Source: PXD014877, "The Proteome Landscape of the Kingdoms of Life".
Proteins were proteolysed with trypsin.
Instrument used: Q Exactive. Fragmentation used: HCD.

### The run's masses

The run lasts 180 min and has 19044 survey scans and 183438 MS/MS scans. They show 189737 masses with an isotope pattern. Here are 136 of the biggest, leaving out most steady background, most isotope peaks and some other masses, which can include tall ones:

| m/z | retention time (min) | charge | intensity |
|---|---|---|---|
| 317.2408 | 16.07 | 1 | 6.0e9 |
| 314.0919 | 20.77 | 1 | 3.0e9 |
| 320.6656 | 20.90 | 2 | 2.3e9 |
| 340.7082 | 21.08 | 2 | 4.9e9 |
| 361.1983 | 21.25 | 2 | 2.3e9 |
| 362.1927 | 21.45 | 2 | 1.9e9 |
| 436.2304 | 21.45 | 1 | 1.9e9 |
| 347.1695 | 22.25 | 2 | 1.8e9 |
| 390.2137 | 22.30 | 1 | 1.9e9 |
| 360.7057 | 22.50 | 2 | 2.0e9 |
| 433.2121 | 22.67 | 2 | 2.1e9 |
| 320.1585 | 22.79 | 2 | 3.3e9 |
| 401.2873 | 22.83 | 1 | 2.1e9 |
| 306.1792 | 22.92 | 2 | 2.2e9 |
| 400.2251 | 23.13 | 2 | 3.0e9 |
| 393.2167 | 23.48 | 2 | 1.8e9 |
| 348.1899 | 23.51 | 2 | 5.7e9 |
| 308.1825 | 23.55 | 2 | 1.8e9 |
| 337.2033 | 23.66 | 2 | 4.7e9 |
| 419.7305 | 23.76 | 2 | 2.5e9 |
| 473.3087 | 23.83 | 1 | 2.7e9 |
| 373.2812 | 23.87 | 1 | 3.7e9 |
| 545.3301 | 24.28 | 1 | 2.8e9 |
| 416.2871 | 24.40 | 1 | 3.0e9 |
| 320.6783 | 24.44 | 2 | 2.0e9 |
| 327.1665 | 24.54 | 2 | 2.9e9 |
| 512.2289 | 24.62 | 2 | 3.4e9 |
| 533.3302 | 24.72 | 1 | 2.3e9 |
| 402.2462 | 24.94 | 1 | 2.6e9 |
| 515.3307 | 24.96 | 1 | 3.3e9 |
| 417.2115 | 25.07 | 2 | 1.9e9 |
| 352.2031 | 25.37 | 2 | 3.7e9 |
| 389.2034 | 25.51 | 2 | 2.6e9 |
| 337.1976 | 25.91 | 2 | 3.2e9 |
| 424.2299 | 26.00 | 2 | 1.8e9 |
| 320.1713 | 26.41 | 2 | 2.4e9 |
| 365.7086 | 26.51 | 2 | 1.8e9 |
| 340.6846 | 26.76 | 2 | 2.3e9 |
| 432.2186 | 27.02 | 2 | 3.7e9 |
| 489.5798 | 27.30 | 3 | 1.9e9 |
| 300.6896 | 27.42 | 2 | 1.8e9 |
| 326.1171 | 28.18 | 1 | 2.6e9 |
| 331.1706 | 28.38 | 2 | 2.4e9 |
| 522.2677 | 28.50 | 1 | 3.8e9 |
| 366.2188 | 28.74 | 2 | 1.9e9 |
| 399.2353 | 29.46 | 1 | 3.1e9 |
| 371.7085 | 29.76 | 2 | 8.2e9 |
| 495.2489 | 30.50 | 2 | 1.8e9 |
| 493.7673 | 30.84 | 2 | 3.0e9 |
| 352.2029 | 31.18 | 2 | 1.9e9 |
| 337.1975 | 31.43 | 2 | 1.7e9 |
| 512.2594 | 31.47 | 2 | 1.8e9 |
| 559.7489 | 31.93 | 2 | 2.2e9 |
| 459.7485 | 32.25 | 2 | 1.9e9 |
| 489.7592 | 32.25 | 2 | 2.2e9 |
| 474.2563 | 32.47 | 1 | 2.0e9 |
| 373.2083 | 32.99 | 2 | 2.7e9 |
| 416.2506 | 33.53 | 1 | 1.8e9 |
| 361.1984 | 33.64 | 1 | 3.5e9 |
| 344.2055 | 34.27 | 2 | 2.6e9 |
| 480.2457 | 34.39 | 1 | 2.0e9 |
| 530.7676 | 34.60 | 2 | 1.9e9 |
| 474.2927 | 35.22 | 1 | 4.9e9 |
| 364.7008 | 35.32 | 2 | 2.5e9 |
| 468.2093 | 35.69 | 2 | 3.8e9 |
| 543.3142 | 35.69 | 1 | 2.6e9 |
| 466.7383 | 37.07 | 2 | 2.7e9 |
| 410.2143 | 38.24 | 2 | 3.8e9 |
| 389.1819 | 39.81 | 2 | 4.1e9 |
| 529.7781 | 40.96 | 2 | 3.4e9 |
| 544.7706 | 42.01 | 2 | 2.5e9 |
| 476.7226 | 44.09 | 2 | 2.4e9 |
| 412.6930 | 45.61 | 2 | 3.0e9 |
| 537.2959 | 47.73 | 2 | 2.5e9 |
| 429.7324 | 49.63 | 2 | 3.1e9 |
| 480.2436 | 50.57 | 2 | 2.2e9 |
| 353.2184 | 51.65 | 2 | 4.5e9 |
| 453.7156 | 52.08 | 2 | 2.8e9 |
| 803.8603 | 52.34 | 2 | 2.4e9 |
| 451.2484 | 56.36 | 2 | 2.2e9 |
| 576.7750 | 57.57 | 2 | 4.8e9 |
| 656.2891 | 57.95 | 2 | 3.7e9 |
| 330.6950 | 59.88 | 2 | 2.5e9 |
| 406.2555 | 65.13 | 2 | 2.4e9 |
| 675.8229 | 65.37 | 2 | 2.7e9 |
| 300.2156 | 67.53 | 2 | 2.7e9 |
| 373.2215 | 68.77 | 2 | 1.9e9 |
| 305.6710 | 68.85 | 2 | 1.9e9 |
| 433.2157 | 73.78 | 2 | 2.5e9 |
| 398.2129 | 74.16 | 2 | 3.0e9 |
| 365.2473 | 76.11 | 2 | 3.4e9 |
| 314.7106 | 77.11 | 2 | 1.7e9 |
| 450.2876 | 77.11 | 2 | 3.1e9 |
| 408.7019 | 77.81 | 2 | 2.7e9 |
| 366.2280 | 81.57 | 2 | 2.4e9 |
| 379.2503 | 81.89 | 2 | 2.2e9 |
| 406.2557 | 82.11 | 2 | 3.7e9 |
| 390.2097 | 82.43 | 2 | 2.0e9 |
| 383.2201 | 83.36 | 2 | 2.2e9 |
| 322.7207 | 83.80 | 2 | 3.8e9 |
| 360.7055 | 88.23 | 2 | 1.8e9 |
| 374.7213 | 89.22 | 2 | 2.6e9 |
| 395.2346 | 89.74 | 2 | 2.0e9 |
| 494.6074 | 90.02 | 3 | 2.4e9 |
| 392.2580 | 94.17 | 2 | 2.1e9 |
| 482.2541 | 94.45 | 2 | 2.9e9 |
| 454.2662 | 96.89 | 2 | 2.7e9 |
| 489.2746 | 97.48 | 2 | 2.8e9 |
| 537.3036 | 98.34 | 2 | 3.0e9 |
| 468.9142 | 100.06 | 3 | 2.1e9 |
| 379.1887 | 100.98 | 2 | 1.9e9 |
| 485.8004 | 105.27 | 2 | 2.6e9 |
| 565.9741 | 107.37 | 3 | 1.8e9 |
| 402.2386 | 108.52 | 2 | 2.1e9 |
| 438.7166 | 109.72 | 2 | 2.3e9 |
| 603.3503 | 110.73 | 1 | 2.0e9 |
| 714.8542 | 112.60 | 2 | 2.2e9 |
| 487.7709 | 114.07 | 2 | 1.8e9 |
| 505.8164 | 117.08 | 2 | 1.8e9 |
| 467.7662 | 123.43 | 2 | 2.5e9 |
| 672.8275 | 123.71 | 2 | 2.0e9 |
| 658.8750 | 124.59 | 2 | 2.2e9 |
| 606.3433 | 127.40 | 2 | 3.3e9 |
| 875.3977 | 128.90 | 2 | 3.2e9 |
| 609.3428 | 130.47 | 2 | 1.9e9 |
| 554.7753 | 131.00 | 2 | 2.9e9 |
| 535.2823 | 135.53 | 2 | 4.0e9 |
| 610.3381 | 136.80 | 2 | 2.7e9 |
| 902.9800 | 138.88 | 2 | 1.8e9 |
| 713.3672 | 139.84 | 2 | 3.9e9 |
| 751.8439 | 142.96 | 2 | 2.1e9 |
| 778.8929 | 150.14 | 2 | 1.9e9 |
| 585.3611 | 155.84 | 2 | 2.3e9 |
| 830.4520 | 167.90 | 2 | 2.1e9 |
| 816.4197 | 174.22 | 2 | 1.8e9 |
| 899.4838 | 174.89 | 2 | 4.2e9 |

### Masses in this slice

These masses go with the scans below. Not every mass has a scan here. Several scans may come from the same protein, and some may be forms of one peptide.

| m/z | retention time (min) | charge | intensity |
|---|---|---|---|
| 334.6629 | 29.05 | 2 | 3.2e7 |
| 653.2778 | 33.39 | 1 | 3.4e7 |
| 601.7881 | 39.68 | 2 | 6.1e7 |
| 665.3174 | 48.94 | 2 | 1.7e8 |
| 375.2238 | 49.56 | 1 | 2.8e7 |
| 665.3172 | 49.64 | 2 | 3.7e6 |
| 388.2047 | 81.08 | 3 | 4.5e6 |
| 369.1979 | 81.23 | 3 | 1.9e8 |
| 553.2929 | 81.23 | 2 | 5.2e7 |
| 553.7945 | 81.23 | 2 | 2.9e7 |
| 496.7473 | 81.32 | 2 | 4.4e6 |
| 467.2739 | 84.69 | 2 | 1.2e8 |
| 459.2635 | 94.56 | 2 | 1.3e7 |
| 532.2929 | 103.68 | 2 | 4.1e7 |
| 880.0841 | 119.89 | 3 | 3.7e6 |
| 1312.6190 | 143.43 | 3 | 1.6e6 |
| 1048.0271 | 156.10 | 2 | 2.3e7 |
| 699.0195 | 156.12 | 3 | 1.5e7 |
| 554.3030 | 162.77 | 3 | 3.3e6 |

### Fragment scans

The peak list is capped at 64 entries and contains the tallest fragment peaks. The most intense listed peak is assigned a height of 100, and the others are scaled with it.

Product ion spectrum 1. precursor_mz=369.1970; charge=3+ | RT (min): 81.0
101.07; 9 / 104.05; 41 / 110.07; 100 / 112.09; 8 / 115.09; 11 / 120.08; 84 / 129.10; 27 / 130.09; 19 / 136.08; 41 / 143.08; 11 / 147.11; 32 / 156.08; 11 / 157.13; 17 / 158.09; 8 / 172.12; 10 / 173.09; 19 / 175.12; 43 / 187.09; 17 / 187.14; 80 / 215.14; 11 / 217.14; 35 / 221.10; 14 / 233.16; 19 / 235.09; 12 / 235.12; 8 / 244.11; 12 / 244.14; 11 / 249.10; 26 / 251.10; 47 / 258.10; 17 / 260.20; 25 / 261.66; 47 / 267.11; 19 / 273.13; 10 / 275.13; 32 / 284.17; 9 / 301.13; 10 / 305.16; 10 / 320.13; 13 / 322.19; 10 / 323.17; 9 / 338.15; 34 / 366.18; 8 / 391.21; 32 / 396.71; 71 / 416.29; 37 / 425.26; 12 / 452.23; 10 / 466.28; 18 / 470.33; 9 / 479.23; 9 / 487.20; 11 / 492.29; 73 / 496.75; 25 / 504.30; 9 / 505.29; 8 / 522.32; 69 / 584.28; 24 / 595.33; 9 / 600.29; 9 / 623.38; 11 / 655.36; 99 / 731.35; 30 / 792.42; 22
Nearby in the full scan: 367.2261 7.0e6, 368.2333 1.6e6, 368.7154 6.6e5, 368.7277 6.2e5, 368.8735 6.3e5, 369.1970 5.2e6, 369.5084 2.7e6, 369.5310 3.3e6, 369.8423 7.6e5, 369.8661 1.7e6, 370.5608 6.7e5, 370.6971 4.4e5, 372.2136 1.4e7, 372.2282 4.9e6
What each peak is:
110.07 immonium H
655.36 y5
120.08 immonium F
492.29 y4
396.71 y6^2+
175.12 y1
136.08 immonium Y
338.15 AEH internal
496.75 y8^2+
792.42 y6
157.13 a2
320.13 AEH-H2O internal
452.23 y7-H2O^2+
305.16 y2-NH3
322.19 y2
112.09 immonium R-NH3
158.09 y1-NH3
Peptide candidates:
1. LAEHYGIFR [confident]
From: Large ribosomal subunit protein mL38 (RCJMB04_33j23, Q5ZHS7)

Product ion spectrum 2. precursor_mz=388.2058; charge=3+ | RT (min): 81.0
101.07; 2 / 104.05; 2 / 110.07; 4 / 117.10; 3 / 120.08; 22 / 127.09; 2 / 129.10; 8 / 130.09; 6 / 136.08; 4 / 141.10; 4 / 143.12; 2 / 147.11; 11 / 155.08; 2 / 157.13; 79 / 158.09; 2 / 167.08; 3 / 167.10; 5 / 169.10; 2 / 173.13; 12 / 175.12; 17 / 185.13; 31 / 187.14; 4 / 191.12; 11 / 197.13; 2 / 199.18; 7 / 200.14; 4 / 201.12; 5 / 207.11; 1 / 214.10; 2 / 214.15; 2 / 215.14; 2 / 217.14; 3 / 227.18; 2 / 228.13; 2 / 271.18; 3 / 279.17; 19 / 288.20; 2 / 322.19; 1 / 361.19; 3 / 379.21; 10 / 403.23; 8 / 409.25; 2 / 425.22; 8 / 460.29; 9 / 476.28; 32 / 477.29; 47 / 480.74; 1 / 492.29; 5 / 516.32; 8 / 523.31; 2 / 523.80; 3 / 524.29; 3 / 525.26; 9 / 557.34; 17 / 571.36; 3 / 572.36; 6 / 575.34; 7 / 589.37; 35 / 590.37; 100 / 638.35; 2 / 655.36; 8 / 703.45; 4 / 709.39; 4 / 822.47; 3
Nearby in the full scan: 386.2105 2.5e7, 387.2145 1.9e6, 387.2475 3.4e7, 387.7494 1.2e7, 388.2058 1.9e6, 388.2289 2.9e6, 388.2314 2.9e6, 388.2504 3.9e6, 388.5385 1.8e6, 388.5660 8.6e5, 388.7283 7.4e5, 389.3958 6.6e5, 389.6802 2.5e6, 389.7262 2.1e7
Compared with scan 1, this peptide measures about 57.03 Da heavier. Recurring here: that scan's y1, y2, y4 and y5. Shifted by that mass, divided by the ion's charge: scan 1's y6^2+ to 425.22, y8^2+ to 525.26.
What each peak is:
157.13 a2
185.13 b2
120.08 immonium F
175.12 y1
525.26 y8^2+
425.22 y6^2+
655.36 y5
492.29 y4
110.07 immonium H
136.08 immonium Y
158.09 y1-NH3
480.74 y7-H2O^2+
322.19 y2
Peptide candidates:
1. LAEH[Carbamidomethyl]YGIFR [fairly confident]
From: Large ribosomal subunit protein mL38 (RCJMB04_33j23, Q5ZHS7)

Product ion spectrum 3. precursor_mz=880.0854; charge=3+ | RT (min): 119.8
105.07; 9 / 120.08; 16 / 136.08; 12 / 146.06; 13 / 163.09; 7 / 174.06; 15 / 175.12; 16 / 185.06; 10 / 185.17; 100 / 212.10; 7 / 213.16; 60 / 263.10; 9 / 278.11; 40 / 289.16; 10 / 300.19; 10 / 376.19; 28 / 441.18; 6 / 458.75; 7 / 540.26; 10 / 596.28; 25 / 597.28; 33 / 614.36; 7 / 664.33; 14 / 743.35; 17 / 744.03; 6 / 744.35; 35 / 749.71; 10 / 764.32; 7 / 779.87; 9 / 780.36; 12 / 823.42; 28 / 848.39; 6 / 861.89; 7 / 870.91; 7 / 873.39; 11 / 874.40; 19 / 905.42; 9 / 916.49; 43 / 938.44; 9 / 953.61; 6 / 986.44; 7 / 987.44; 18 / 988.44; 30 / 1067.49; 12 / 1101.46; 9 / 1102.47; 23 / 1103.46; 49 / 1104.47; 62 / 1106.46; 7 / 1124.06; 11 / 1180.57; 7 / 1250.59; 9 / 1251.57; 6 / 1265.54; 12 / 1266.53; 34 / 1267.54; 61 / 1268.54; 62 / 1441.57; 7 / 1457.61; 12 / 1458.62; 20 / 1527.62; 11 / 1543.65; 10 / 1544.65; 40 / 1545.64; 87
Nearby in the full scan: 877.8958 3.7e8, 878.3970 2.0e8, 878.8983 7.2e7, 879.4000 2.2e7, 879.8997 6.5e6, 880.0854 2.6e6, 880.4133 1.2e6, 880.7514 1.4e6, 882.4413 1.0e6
What each peak is:
916.49 y9
874.40 parent-NH3^3+
987.44 b18-NH3^2+
120.08 immonium F
175.12 y1
136.08 immonium Y
780.36 b14^2+
1124.06 y21^2+
749.71 y21^3+
905.42 y17^2+
779.87 y15^2+
458.75 y9^2+
861.89 b15^2+
1251.57 b11
Peptide candidates:
1. [Acetyl]-SFDPNLLHNNGHNGYPNGTSATLR [fairly confident]
From: Cold shock domain-containing protein E1 (CSDE1, A0A8V0ZY56)

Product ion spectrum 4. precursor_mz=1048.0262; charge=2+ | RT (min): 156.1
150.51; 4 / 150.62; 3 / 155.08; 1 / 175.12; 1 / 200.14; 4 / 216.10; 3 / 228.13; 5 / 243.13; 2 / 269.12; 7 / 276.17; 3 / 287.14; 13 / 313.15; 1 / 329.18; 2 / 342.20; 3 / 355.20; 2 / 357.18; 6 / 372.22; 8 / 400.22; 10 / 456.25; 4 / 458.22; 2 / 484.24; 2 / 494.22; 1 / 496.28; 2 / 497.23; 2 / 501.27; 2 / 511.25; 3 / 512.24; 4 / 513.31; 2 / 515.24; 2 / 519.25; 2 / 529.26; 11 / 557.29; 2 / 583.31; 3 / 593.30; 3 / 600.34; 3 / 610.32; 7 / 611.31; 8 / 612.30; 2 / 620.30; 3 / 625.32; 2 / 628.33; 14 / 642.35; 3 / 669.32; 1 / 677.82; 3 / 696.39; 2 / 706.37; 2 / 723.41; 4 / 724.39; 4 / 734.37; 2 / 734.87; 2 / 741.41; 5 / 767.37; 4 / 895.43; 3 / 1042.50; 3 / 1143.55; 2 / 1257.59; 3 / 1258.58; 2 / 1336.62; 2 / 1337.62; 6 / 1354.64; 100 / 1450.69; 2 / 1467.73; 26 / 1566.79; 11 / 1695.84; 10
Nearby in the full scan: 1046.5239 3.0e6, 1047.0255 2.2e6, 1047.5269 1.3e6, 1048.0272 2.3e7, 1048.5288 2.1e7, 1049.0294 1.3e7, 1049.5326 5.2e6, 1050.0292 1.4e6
What each peak is:
1354.64 y11
1467.73 y12
628.33 b6
287.14 b3
1566.79 y13
529.26 b5
1695.84 y14
400.22 b4
372.22 a4
611.31 b6-NH3
610.32 b6-H2O
269.12 b3-H2O
1337.62 y11-NH3
357.18 NIE internal
741.41 b7
228.13 NI internal
724.39 b7-NH3
767.37 y6
456.25 NIEV internal
512.24 b5-NH3
200.14 NI-CO internal
723.41 b7-H2O
677.82 y11^2+
620.30 y5
895.43 y7
342.20 IEV internal
276.17 y2
511.25 b5-H2O
600.34 a6
1042.50 y8
216.10 TN internal
1257.59 y10
1143.55 y9
501.27 a5
329.18 TNI internal
458.22 TNIE internal
519.25 y4
243.13 IE internal
734.87 y12^2+ iso1
734.37 y12^2+
1450.69 y12-NH3
313.15 PNT internal
175.12 y1
155.08 b2-H2O
669.32 y11-NH3^2+
Peptide candidates:
1. ATNIEVLPNTFQFTNETR [confident]
From: Cold shock domain-containing protein E1 (CSDE1, A0A8V0ZY56)

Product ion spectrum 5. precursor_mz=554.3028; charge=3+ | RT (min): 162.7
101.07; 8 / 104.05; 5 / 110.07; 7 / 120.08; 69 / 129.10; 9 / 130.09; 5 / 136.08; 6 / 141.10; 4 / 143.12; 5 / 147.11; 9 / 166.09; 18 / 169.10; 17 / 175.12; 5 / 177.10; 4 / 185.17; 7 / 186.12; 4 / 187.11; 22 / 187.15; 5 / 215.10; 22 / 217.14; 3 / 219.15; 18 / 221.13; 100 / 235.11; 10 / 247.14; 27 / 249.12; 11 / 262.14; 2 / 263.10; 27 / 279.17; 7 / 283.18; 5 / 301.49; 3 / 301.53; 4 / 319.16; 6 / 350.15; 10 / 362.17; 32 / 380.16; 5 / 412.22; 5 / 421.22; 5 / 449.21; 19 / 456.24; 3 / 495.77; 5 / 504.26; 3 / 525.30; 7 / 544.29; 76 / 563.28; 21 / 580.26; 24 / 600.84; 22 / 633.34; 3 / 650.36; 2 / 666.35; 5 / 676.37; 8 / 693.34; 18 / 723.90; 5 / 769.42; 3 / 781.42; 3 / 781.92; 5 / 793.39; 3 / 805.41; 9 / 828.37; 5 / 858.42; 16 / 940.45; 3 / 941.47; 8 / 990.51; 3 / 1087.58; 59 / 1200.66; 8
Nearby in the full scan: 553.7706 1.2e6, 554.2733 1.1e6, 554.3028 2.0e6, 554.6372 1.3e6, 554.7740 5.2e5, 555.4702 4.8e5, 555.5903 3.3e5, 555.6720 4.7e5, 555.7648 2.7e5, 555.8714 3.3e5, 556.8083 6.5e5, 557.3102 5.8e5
What each peak is:
544.29 y9^2+
120.08 immonium F
1087.58 y9
362.17 b3
263.10 DF internal
247.14 FV internal
187.11 a2
215.10 b2
600.84 y10^2+
563.28 y5
219.15 FV-CO internal
235.11 DF-CO internal
129.10 y1-H2O
805.41 y7
147.11 y1
1200.66 y10
676.37 y6
525.30 IPK[Carbamidomethyl]E internal
319.16 y3
412.22 PK[Carbamidomethyl]E internal
723.90 y12^2+
130.09 y1-NH3
495.77 y8^2+
283.18 PK[Carbamidomethyl] internal
769.42 PK[Carbamidomethyl]ELPF internal
781.42 y13^2+
262.14 y2
650.36 y11^2+
Peptide candidates:
1. VDFVIPK[Carbamidomethyl]ELPFGDK [fairly confident]
From: Cold shock domain-containing protein E1 (CSDE1, A0A8V0ZY56)

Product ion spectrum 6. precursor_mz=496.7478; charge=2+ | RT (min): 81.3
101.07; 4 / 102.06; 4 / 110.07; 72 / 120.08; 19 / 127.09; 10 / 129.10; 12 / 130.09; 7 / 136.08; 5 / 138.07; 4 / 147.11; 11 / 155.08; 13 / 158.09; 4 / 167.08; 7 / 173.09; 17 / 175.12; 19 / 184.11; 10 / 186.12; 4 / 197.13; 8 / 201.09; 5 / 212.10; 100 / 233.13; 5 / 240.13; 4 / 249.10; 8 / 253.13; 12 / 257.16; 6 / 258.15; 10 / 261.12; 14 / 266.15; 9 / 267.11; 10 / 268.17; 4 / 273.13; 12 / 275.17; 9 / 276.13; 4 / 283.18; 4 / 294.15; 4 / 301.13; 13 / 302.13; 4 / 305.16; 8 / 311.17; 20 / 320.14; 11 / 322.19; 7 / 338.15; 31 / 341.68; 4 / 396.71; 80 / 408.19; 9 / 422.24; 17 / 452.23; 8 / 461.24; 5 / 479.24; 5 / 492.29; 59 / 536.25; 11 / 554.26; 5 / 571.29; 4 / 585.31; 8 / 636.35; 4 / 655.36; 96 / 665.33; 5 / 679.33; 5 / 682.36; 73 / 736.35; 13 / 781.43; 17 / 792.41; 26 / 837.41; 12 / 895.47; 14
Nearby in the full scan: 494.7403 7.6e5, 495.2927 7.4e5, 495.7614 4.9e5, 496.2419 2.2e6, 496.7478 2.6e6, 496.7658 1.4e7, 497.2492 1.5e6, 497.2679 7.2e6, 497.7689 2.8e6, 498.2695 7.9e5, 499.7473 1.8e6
Relative to scan 1, this peptide measures about 113.09 Da lighter. Recurring here: that scan's y1, y2, y4, y5, y6 and y6^2+.
What each peak is:
655.36 y5
396.71 y6^2+
110.07 immonium H
492.29 y4
338.15 b3
792.41 y6
120.08 immonium F
175.12 y1
173.09 a2
301.13 HY internal
273.13 HY-CO internal
320.14 b3-H2O
267.11 EH internal
305.16 y2-NH3
249.10 EH-H2O internal
452.23 y7-H2O^2+
322.19 y2
201.09 b2
136.08 immonium Y
461.24 y7^2+
158.09 y1-NH3
102.06 immonium E
Peptide candidates:
1. AEHYGIFR [fairly confident]
From: Large ribosomal subunit protein mL38 (RCJMB04_33j23, Q5ZHS7)

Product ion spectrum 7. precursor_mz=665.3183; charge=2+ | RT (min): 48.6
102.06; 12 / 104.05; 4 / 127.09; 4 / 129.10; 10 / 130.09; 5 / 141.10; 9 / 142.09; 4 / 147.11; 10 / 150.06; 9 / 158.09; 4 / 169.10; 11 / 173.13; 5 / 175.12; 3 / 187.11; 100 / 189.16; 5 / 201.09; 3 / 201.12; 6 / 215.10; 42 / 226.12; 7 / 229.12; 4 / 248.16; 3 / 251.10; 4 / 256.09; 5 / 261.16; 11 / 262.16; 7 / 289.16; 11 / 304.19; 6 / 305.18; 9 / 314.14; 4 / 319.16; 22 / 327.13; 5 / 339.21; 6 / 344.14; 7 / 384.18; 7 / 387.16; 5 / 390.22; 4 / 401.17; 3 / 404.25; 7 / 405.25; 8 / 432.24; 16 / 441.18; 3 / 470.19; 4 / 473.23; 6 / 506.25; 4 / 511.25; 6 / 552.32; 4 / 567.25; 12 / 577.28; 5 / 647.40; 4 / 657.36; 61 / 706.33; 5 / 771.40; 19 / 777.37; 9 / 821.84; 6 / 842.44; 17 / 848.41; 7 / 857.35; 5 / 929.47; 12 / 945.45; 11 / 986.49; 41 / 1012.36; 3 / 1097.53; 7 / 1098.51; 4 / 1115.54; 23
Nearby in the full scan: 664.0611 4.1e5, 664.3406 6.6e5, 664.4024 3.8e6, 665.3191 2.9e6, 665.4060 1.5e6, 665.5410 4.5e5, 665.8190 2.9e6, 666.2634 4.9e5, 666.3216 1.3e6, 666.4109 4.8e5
What each peak is:
187.11 a2
657.36 y6
215.10 b2
986.49 y10
1115.54 y11
319.16 y3
771.40 y7
842.44 y8
432.24 y4
929.47 y9
102.06 immonium E
147.11 y1
129.10 y1-H2O
344.14 b3
1097.53 y11-H2O
226.12 PQ internal
511.25 PQIGD internal
201.12 VE-CO internal
339.21 PQI internal
130.09 y1-NH3
470.19 b5-H2O
1098.51 y11-NH3
229.12 VE internal
401.17 b4
Peptide candidates:
1. DVEGSANPQIGDK [confident]
From: Cold shock domain-containing protein E1 (CSDE1, A0A8V0ZY56)

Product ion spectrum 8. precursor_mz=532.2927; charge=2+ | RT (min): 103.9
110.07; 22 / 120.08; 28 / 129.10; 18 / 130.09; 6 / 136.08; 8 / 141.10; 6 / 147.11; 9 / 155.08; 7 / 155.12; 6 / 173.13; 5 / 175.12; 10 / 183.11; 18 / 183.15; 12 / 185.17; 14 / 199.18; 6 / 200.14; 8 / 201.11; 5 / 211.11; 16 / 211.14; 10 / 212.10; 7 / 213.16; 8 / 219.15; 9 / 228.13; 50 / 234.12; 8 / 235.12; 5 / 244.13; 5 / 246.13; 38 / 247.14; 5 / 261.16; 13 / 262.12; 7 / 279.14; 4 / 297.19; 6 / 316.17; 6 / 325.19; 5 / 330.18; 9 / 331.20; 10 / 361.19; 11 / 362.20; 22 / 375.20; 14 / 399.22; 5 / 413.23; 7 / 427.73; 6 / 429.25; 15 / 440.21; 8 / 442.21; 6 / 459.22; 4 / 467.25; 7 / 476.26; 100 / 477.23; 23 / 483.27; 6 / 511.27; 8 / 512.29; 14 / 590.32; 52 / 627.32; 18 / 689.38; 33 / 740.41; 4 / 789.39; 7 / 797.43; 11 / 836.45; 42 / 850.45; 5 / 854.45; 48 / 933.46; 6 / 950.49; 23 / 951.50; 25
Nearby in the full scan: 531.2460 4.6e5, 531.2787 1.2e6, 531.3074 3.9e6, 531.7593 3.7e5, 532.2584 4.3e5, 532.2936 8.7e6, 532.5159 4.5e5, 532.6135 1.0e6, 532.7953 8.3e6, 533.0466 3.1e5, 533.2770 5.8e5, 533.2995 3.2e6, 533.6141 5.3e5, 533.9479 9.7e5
What each peak is:
590.32 y5
228.13 b2
836.45 y7
689.38 y6
120.08 immonium F
951.50 y8 iso1
477.23 y4
950.49 y8
362.20 y3
129.10 y1-H2O
211.11 b2-NH3
375.20 b3
261.16 y2
361.19 NFV internal
147.11 y1
200.14 a2
130.09 y1-NH3
933.46 y8-NH3
244.13 y2-NH3
459.22 y4-H2O
Peptide candidates:
1. INFVIDTNK [confident]
From: Cold shock domain-containing protein E1 (CSDE1, A0A8V0ZY56)

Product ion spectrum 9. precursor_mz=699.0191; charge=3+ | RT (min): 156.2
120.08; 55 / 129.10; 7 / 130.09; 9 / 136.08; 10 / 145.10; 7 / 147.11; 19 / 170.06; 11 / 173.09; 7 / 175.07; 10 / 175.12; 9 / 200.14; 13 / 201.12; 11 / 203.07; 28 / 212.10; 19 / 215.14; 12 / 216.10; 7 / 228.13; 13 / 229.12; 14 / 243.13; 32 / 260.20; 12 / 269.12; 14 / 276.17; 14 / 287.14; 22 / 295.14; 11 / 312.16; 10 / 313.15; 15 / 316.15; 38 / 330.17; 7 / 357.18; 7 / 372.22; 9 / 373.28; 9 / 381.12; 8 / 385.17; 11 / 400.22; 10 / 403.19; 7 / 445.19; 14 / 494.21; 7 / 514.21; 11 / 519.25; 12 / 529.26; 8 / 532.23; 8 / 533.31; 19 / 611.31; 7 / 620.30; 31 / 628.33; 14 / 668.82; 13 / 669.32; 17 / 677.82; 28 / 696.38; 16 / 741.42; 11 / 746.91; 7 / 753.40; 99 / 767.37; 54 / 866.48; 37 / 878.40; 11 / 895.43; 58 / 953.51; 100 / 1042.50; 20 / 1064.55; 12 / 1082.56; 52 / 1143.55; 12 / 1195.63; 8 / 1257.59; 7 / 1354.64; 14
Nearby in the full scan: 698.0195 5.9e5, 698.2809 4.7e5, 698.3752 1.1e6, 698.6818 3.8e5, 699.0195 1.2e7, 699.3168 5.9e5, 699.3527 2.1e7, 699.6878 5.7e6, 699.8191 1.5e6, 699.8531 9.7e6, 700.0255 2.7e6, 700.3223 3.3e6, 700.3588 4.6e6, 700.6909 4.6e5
Same neutral mass as scan 4, in a different charge state and at about the same time. Recurring here: scan 4's y5, y6, y7, y8, y9, y10, y11 and y11^2+.
What each peak is:
895.43 y7
120.08 immonium F
767.37 y6
620.30 y5
677.82 y11^2+
287.14 b3
1042.50 y8
669.32 y11-NH3^2+
313.15 PNT internal
628.33 b6
1354.64 y11
276.17 y2
269.12 b3-H2O
668.82 y11-H2O^2+
1143.55 y9
519.25 y4
295.14 PNT-H2O internal
878.40 y7-NH3
741.42 b7
400.22 b4
175.12 y1
372.22 a4
529.26 b5
173.09 b2
611.31 b6-NH3
357.18 NIE internal
1257.59 y10
145.10 a2
Peptide candidates:
1. ATNIEVLPNTFQFTNETR [confident]
From: Cold shock domain-containing protein E1 (CSDE1, A0A8V0ZY56)

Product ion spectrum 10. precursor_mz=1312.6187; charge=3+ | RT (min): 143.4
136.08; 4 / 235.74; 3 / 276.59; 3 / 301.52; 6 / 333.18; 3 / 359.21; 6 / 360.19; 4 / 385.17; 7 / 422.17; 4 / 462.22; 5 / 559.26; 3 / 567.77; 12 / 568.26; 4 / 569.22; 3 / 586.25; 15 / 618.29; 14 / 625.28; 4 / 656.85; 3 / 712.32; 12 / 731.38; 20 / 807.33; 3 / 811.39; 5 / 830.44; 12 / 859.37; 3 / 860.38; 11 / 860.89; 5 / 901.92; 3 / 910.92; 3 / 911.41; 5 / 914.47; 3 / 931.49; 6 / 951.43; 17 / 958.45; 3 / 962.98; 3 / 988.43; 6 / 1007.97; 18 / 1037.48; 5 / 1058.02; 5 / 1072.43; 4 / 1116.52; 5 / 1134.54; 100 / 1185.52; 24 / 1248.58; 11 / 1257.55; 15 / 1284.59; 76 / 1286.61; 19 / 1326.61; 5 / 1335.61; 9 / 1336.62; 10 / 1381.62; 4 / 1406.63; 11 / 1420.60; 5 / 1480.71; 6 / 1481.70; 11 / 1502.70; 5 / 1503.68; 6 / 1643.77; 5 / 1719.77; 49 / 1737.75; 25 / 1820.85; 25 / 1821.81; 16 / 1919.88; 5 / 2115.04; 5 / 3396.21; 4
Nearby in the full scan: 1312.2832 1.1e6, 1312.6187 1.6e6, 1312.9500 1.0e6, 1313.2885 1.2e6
What each peak is:
1134.54 y10
1284.59 b11
1719.77 y16
1820.85 y17
1185.52 b10
1007.97 b18^2+
951.43 b17^2+
586.25 PSEASN internal
618.29 PVYSGN internal
712.32 y6
567.77 y10^2+
1481.70 b13 iso1
860.38 y16^2+
1248.58 y11
1406.63 y13
1336.62 y12 iso1
1335.61 y12
385.17 PSEA internal
1480.71 b13
811.39 y7
462.22 y4
1037.48 y9
911.41 y17^2+ iso1
1643.77 b14
1919.88 y18
1116.52 y10-H2O
360.19 PVY internal
136.08 immonium Y
1072.43 b9
625.28 y5
1381.62 b12
422.17 YSGN internal
910.92 y17^2+
333.18 y3
559.26 y10-NH3^2+
Peptide candidates:
1. VGYNQEDEHLVPVYSGNIVTPSEASNPPEVSYEADK as its M+2 isotope [confident]
From: Large ribosomal subunit protein mL38 (RCJMB04_33j23, Q5ZHS7)

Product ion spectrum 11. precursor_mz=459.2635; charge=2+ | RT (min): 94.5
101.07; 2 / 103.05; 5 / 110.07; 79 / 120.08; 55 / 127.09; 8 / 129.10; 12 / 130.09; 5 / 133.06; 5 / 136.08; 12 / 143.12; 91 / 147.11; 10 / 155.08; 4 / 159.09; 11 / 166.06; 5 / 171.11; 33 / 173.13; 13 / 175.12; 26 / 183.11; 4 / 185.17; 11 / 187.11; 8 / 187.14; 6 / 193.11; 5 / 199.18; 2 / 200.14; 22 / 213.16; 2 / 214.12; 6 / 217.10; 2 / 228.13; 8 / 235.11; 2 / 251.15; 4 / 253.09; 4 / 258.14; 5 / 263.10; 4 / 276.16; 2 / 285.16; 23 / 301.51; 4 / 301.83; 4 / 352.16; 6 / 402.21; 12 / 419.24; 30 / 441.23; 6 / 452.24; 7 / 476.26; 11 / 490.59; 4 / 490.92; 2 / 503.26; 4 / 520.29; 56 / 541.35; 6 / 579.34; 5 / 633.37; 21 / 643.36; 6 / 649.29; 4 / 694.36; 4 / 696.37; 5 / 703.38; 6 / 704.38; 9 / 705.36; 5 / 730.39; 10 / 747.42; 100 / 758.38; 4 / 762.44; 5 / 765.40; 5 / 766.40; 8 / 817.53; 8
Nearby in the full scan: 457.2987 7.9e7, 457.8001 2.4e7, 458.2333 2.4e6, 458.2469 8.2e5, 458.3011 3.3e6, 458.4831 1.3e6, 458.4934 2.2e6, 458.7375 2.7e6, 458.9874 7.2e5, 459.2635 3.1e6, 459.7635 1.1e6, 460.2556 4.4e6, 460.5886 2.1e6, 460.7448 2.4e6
What each peak is:
747.42 y6
143.12 a2
520.29 y4
120.08 immonium F
171.11 b2
419.24 y3
175.12 y1
285.16 b3
200.14 NI-CO internal
633.37 y5
402.21 y3-NH3
730.39 y6-NH3
228.13 NI internal
214.12 VN internal
503.26 y4-NH3
Peptide candidates:
1. AVNITPFR [confident]
From: Cold shock domain-containing protein E1 (CSDE1, A0A8V0ZY56)

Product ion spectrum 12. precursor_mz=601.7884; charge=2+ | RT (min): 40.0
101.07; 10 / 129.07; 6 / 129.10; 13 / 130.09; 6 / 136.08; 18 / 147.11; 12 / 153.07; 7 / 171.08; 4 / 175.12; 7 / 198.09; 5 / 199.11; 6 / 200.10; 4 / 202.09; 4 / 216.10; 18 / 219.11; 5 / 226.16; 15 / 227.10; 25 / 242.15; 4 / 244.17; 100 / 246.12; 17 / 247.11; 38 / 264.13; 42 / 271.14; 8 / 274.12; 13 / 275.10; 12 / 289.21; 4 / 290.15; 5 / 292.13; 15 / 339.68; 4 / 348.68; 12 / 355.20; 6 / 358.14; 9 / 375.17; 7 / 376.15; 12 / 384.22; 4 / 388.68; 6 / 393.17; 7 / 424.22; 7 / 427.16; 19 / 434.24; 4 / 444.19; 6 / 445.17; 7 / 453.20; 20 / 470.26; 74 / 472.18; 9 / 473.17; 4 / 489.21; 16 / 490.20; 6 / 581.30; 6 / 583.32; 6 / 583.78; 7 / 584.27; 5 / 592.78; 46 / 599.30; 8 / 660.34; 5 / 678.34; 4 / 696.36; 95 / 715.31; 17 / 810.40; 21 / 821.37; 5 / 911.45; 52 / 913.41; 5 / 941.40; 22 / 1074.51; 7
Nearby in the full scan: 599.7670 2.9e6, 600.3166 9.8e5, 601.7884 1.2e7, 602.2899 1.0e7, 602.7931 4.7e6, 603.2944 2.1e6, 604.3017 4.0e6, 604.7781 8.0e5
What each peak is:
244.17 y2
696.36 y6
470.26 y4
911.45 y8
592.78 parent-H2O^2+
264.13 a2
227.10 PE internal
941.40 b8-H2O
810.40 y7
453.20 PEPE internal
136.08 immonium Y
216.10 TN internal
715.31 b6-H2O
489.21 b4-H2O
226.16 y2-H2O
292.13 b2
129.10 y1-H2O
274.12 b2-H2O
348.68 y6^2+
376.15 b3-NH3
147.11 y1
275.10 b2-NH3
101.07 a1
599.30 y5
375.17 b3-H2O
393.17 b3
1074.51 y9
490.20 b4-NH3
581.30 y5-H2O
199.11 PE-CO internal
355.20 y3-H2O
130.09 y1-NH3
198.09 TN-H2O internal
339.68 y6-H2O^2+
678.34 y6-H2O
Peptide candidates:
1. QYTNPEPEPK [confident]
From: Large ribosomal subunit protein mL38 (RCJMB04_33j23, Q5ZHS7)

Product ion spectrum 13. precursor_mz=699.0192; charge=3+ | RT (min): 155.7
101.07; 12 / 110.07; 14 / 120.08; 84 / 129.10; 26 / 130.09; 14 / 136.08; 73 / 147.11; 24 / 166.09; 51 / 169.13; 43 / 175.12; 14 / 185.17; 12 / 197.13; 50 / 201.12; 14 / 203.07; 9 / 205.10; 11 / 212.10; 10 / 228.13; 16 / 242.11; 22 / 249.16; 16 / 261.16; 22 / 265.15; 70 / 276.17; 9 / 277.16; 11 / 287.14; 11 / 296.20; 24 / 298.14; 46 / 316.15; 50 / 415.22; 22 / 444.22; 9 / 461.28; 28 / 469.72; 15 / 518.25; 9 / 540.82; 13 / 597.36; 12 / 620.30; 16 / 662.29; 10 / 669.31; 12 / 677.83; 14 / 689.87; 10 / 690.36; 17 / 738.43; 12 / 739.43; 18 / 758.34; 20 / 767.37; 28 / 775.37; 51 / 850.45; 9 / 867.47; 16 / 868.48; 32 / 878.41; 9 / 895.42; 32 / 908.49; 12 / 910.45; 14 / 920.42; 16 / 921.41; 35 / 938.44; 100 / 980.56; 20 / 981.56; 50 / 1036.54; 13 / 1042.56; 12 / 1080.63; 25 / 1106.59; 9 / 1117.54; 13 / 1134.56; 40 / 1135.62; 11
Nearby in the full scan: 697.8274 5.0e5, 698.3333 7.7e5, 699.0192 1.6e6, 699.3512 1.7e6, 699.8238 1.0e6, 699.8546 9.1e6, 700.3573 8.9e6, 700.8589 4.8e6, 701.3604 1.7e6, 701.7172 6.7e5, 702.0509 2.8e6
The same precursor as scan 9. Shared peaks include that scan's b3, y1, y2, y5, y6, y7 and y11^2+.
What each peak is:
120.08 immonium F
895.42 y7
767.37 y6
620.30 y5
175.12 y1
677.83 y11^2+
1036.54 b10-NH3
669.31 y11-NH3^2+
101.07 immonium Q
287.14 b3
276.17 y2
878.41 y7-NH3
Peptide candidates:
1. ATNIEVLPNTFQFTNETR [fairly confident]
From: Cold shock domain-containing protein E1 (CSDE1, A0A8V0ZY56)

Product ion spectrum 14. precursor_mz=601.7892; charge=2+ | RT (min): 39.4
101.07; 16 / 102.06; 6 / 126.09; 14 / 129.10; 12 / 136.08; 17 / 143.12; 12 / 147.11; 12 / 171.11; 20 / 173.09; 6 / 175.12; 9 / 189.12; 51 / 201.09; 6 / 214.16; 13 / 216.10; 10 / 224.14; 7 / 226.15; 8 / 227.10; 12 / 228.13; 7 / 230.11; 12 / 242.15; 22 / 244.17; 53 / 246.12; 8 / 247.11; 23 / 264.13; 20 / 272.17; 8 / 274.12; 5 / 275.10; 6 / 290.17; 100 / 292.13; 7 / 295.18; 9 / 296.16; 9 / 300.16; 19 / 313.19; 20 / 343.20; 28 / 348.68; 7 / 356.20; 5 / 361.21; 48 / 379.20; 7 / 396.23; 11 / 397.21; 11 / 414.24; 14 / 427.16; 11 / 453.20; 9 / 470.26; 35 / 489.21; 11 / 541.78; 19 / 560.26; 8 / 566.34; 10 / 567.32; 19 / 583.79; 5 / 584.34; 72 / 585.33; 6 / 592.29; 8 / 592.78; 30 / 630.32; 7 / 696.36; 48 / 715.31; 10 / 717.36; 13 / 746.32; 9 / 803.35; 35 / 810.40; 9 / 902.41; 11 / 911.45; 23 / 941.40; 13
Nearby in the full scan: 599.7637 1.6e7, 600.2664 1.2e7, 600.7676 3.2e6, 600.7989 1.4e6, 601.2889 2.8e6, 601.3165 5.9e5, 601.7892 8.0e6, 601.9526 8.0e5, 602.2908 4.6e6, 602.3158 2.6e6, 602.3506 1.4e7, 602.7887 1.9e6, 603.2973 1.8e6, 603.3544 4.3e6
The same precursor as scan 12. Recurring here: scan 12's b2, y1, y2, y4, y6, y6^2+, y7 and y8.
What each peak is:
244.17 y2
696.36 y6
470.26 y4
592.78 parent-H2O^2+
911.45 y8
264.13 a2
300.16 y5^2+
136.08 immonium Y
101.07 a1
941.40 b8-H2O
129.10 y1-H2O
147.11 y1
489.21 b4-H2O
715.31 b6-H2O
810.40 y7
453.20 PEPE internal
226.15 y2-H2O
292.13 b2
348.68 y6^2+
275.10 b2-NH3
102.06 immonium E
274.12 b2-H2O
Peptide candidates:
1. QYTNPEPEPK [confident]
From: Large ribosomal subunit protein mL38 (RCJMB04_33j23, Q5ZHS7)

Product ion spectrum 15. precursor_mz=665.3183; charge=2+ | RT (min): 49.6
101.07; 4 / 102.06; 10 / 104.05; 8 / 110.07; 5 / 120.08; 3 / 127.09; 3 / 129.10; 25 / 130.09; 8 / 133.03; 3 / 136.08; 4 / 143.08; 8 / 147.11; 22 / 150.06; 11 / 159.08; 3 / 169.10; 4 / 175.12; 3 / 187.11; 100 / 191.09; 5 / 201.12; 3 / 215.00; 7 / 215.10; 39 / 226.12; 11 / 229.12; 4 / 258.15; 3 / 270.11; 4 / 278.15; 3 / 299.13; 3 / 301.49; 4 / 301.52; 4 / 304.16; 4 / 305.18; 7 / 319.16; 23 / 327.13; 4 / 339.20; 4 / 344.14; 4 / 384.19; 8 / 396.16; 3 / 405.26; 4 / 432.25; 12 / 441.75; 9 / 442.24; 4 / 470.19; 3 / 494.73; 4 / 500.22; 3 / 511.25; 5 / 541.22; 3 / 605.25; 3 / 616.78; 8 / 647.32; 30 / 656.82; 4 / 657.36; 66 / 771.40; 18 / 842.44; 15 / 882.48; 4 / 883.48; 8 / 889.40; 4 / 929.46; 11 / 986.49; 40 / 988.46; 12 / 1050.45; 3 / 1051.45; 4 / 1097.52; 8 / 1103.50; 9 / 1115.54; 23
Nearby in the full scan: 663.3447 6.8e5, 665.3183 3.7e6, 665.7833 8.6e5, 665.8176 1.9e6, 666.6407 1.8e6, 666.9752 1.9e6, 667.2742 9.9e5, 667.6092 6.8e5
The same precursor as scan 7. The peaks in common include that scan's y3, y4, y6, y7, y8, y9, y10 and y11.
What each peak is:
187.11 a2
657.36 y6
986.49 y10
215.10 b2
129.10 y1-H2O
319.16 y3
1115.54 y11
147.11 y1
771.40 y7
842.44 y8
432.25 y4
929.46 y9
226.12 PQ internal
102.06 immonium E
130.09 y1-NH3
1097.52 y11-H2O
511.25 PQIGD internal
339.20 PQI internal
101.07 immonium Q
344.14 b3
229.12 VE internal
541.22 b6-H2O
201.12 VE-CO internal
470.19 b5-H2O
159.08 SA internal
Peptide candidates:
1. DVEGSANPQIGDK [confident]
From: Cold shock domain-containing protein E1 (CSDE1, A0A8V0ZY56)

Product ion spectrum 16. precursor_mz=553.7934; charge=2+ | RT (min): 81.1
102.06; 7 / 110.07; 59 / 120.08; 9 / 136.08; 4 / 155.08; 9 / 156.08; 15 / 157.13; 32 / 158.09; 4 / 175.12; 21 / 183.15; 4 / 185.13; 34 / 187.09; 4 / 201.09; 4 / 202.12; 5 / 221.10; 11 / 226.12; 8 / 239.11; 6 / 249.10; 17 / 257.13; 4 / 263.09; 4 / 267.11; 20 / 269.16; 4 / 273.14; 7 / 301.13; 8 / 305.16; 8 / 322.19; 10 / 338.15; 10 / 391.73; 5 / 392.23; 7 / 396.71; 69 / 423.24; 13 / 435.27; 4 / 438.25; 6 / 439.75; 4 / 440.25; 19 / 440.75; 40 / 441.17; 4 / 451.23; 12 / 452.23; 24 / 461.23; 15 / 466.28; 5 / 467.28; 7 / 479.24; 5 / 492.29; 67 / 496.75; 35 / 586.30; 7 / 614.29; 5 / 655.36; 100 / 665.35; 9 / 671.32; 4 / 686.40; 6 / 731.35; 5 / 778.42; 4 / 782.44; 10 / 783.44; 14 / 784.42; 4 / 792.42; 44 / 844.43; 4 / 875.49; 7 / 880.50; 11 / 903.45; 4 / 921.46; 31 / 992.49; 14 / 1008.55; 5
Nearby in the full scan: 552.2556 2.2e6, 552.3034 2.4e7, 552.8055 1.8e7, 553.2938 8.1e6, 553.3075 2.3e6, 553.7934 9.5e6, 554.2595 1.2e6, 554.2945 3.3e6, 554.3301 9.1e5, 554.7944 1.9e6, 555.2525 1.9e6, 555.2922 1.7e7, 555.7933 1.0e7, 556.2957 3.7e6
What each peak is:
655.36 y5
396.71 y6^2+
492.29 y4
110.07 immonium H
792.42 y6
496.75 y8^2+
185.13 b2
157.13 a2
921.46 y7
452.23 y7-H2O^2+
175.12 y1
267.11 EH internal
249.10 EH-H2O internal
461.23 y7^2+
992.49 y8
423.24 a4
451.23 b4
338.15 AEH internal
322.19 y2
120.08 immonium F
301.13 HY internal
226.12 b4^2+
305.16 y2-NH3
102.06 immonium E
586.30 a5
273.14 HY-CO internal
239.11 EH-CO internal
614.29 b5
671.32 b6
435.27 y3
903.45 y7-H2O
136.08 immonium Y
158.09 y1-NH3
201.09 AE internal
Peptide candidates:
1. LAEHYGIFR as its M+1 isotope [confident]
From: Large ribosomal subunit protein mL38 (RCJMB04_33j23, Q5ZHS7)

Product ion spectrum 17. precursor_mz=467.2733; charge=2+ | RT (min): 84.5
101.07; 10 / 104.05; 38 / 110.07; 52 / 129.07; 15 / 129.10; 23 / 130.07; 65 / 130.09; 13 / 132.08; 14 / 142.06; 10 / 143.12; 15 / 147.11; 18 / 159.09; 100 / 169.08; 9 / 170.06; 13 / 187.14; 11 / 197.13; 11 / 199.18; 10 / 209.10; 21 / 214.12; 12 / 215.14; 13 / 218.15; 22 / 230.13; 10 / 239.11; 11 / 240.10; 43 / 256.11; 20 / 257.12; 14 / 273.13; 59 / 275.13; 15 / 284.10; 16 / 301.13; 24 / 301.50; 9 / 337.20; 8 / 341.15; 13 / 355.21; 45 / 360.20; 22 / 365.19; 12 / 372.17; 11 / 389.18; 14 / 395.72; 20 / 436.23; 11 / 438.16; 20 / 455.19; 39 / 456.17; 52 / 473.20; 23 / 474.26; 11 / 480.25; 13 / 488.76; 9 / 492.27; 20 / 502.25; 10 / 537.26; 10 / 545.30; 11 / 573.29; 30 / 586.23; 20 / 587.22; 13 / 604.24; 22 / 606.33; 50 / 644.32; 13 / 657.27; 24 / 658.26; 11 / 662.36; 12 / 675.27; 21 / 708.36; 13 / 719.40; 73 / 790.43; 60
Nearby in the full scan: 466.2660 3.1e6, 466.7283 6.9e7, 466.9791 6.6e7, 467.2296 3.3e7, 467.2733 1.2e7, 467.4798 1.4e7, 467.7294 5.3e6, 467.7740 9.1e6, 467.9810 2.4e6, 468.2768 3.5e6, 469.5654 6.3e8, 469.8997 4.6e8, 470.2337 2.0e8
What each peak is:
606.33 y5
129.10 y1-H2O
218.15 y2
147.11 y1
130.09 y1-NH3
215.14 b2
197.13 b2-H2O
187.14 a2
101.07 immonium Q
Peptide candidates:
1. LTIPYQAK [leaning]
From: Cold shock domain-containing protein E1 (CSDE1, A0A8V0ZY56), if the peptide is right

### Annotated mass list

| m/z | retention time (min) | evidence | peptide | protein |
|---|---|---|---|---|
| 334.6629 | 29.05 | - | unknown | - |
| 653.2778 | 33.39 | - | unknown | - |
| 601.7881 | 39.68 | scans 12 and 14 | QYTNPEPEPK | Large ribosomal subunit protein mL38 (Q5ZHS7) |
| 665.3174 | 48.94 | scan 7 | DVEGSANPQIGDK | CSDE1 |
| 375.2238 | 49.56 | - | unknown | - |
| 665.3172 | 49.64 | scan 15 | DVEGSANPQIGDK | CSDE1 |
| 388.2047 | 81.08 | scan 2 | LAEH[Carbamidomethyl]YGIFR | Large ribosomal subunit protein mL38 (Q5ZHS7) |
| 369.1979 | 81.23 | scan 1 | LAEHYGIFR | Large ribosomal subunit protein mL38 (Q5ZHS7) |
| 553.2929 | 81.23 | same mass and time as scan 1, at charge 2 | LAEHYGIFR | Large ribosomal subunit protein mL38 (Q5ZHS7) |
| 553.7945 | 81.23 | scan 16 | LAEHYGIFR as its M+1 isotope | Large ribosomal subunit protein mL38 (Q5ZHS7) |
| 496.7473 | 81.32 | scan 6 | AEHYGIFR | Large ribosomal subunit protein mL38 (Q5ZHS7) |
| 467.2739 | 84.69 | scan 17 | LTIPYQAK (uncertain) | CSDE1, if the peptide is right |
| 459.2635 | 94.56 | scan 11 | AVNITPFR | CSDE1 |
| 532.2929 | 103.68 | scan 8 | INFVIDTNK | CSDE1 |
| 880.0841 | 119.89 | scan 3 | [Acetyl]-SFDPNLLHNNGHNGYPNGTSATLR | CSDE1 |
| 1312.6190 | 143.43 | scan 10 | VGYNQEDEHLVPVYSGNIVTPSEASNPPEVSYEADK as its M+2 isotope | Large ribosomal subunit protein mL38 (Q5ZHS7) |
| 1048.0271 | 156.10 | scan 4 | ATNIEVLPNTFQFTNETR | CSDE1 |
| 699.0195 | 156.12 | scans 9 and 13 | ATNIEVLPNTFQFTNETR | CSDE1 |
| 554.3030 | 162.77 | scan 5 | VDFVIPK[Carbamidomethyl]ELPFGDK | CSDE1 |

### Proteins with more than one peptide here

- Scans 1, 2, 6, 10, 12, 14 and 16: 4 peptides of Large ribosomal subunit protein mL38 (RCJMB04_33j23, Q5ZHS7). These scans cover residues 76-85, 149-157 and 173-208 of its 378 residues.
- Scans 3, 4, 5, 7, 8, 9, 11, 13 and 15: 6 peptides of Cold shock domain-containing protein E1 (CSDE1, A0A8V0ZY56). These scans cover residues 2-25, 158-166, 289-302, 331-348, 474-486 and 665-672 of its 796 residues. Scan 17 may belong here too.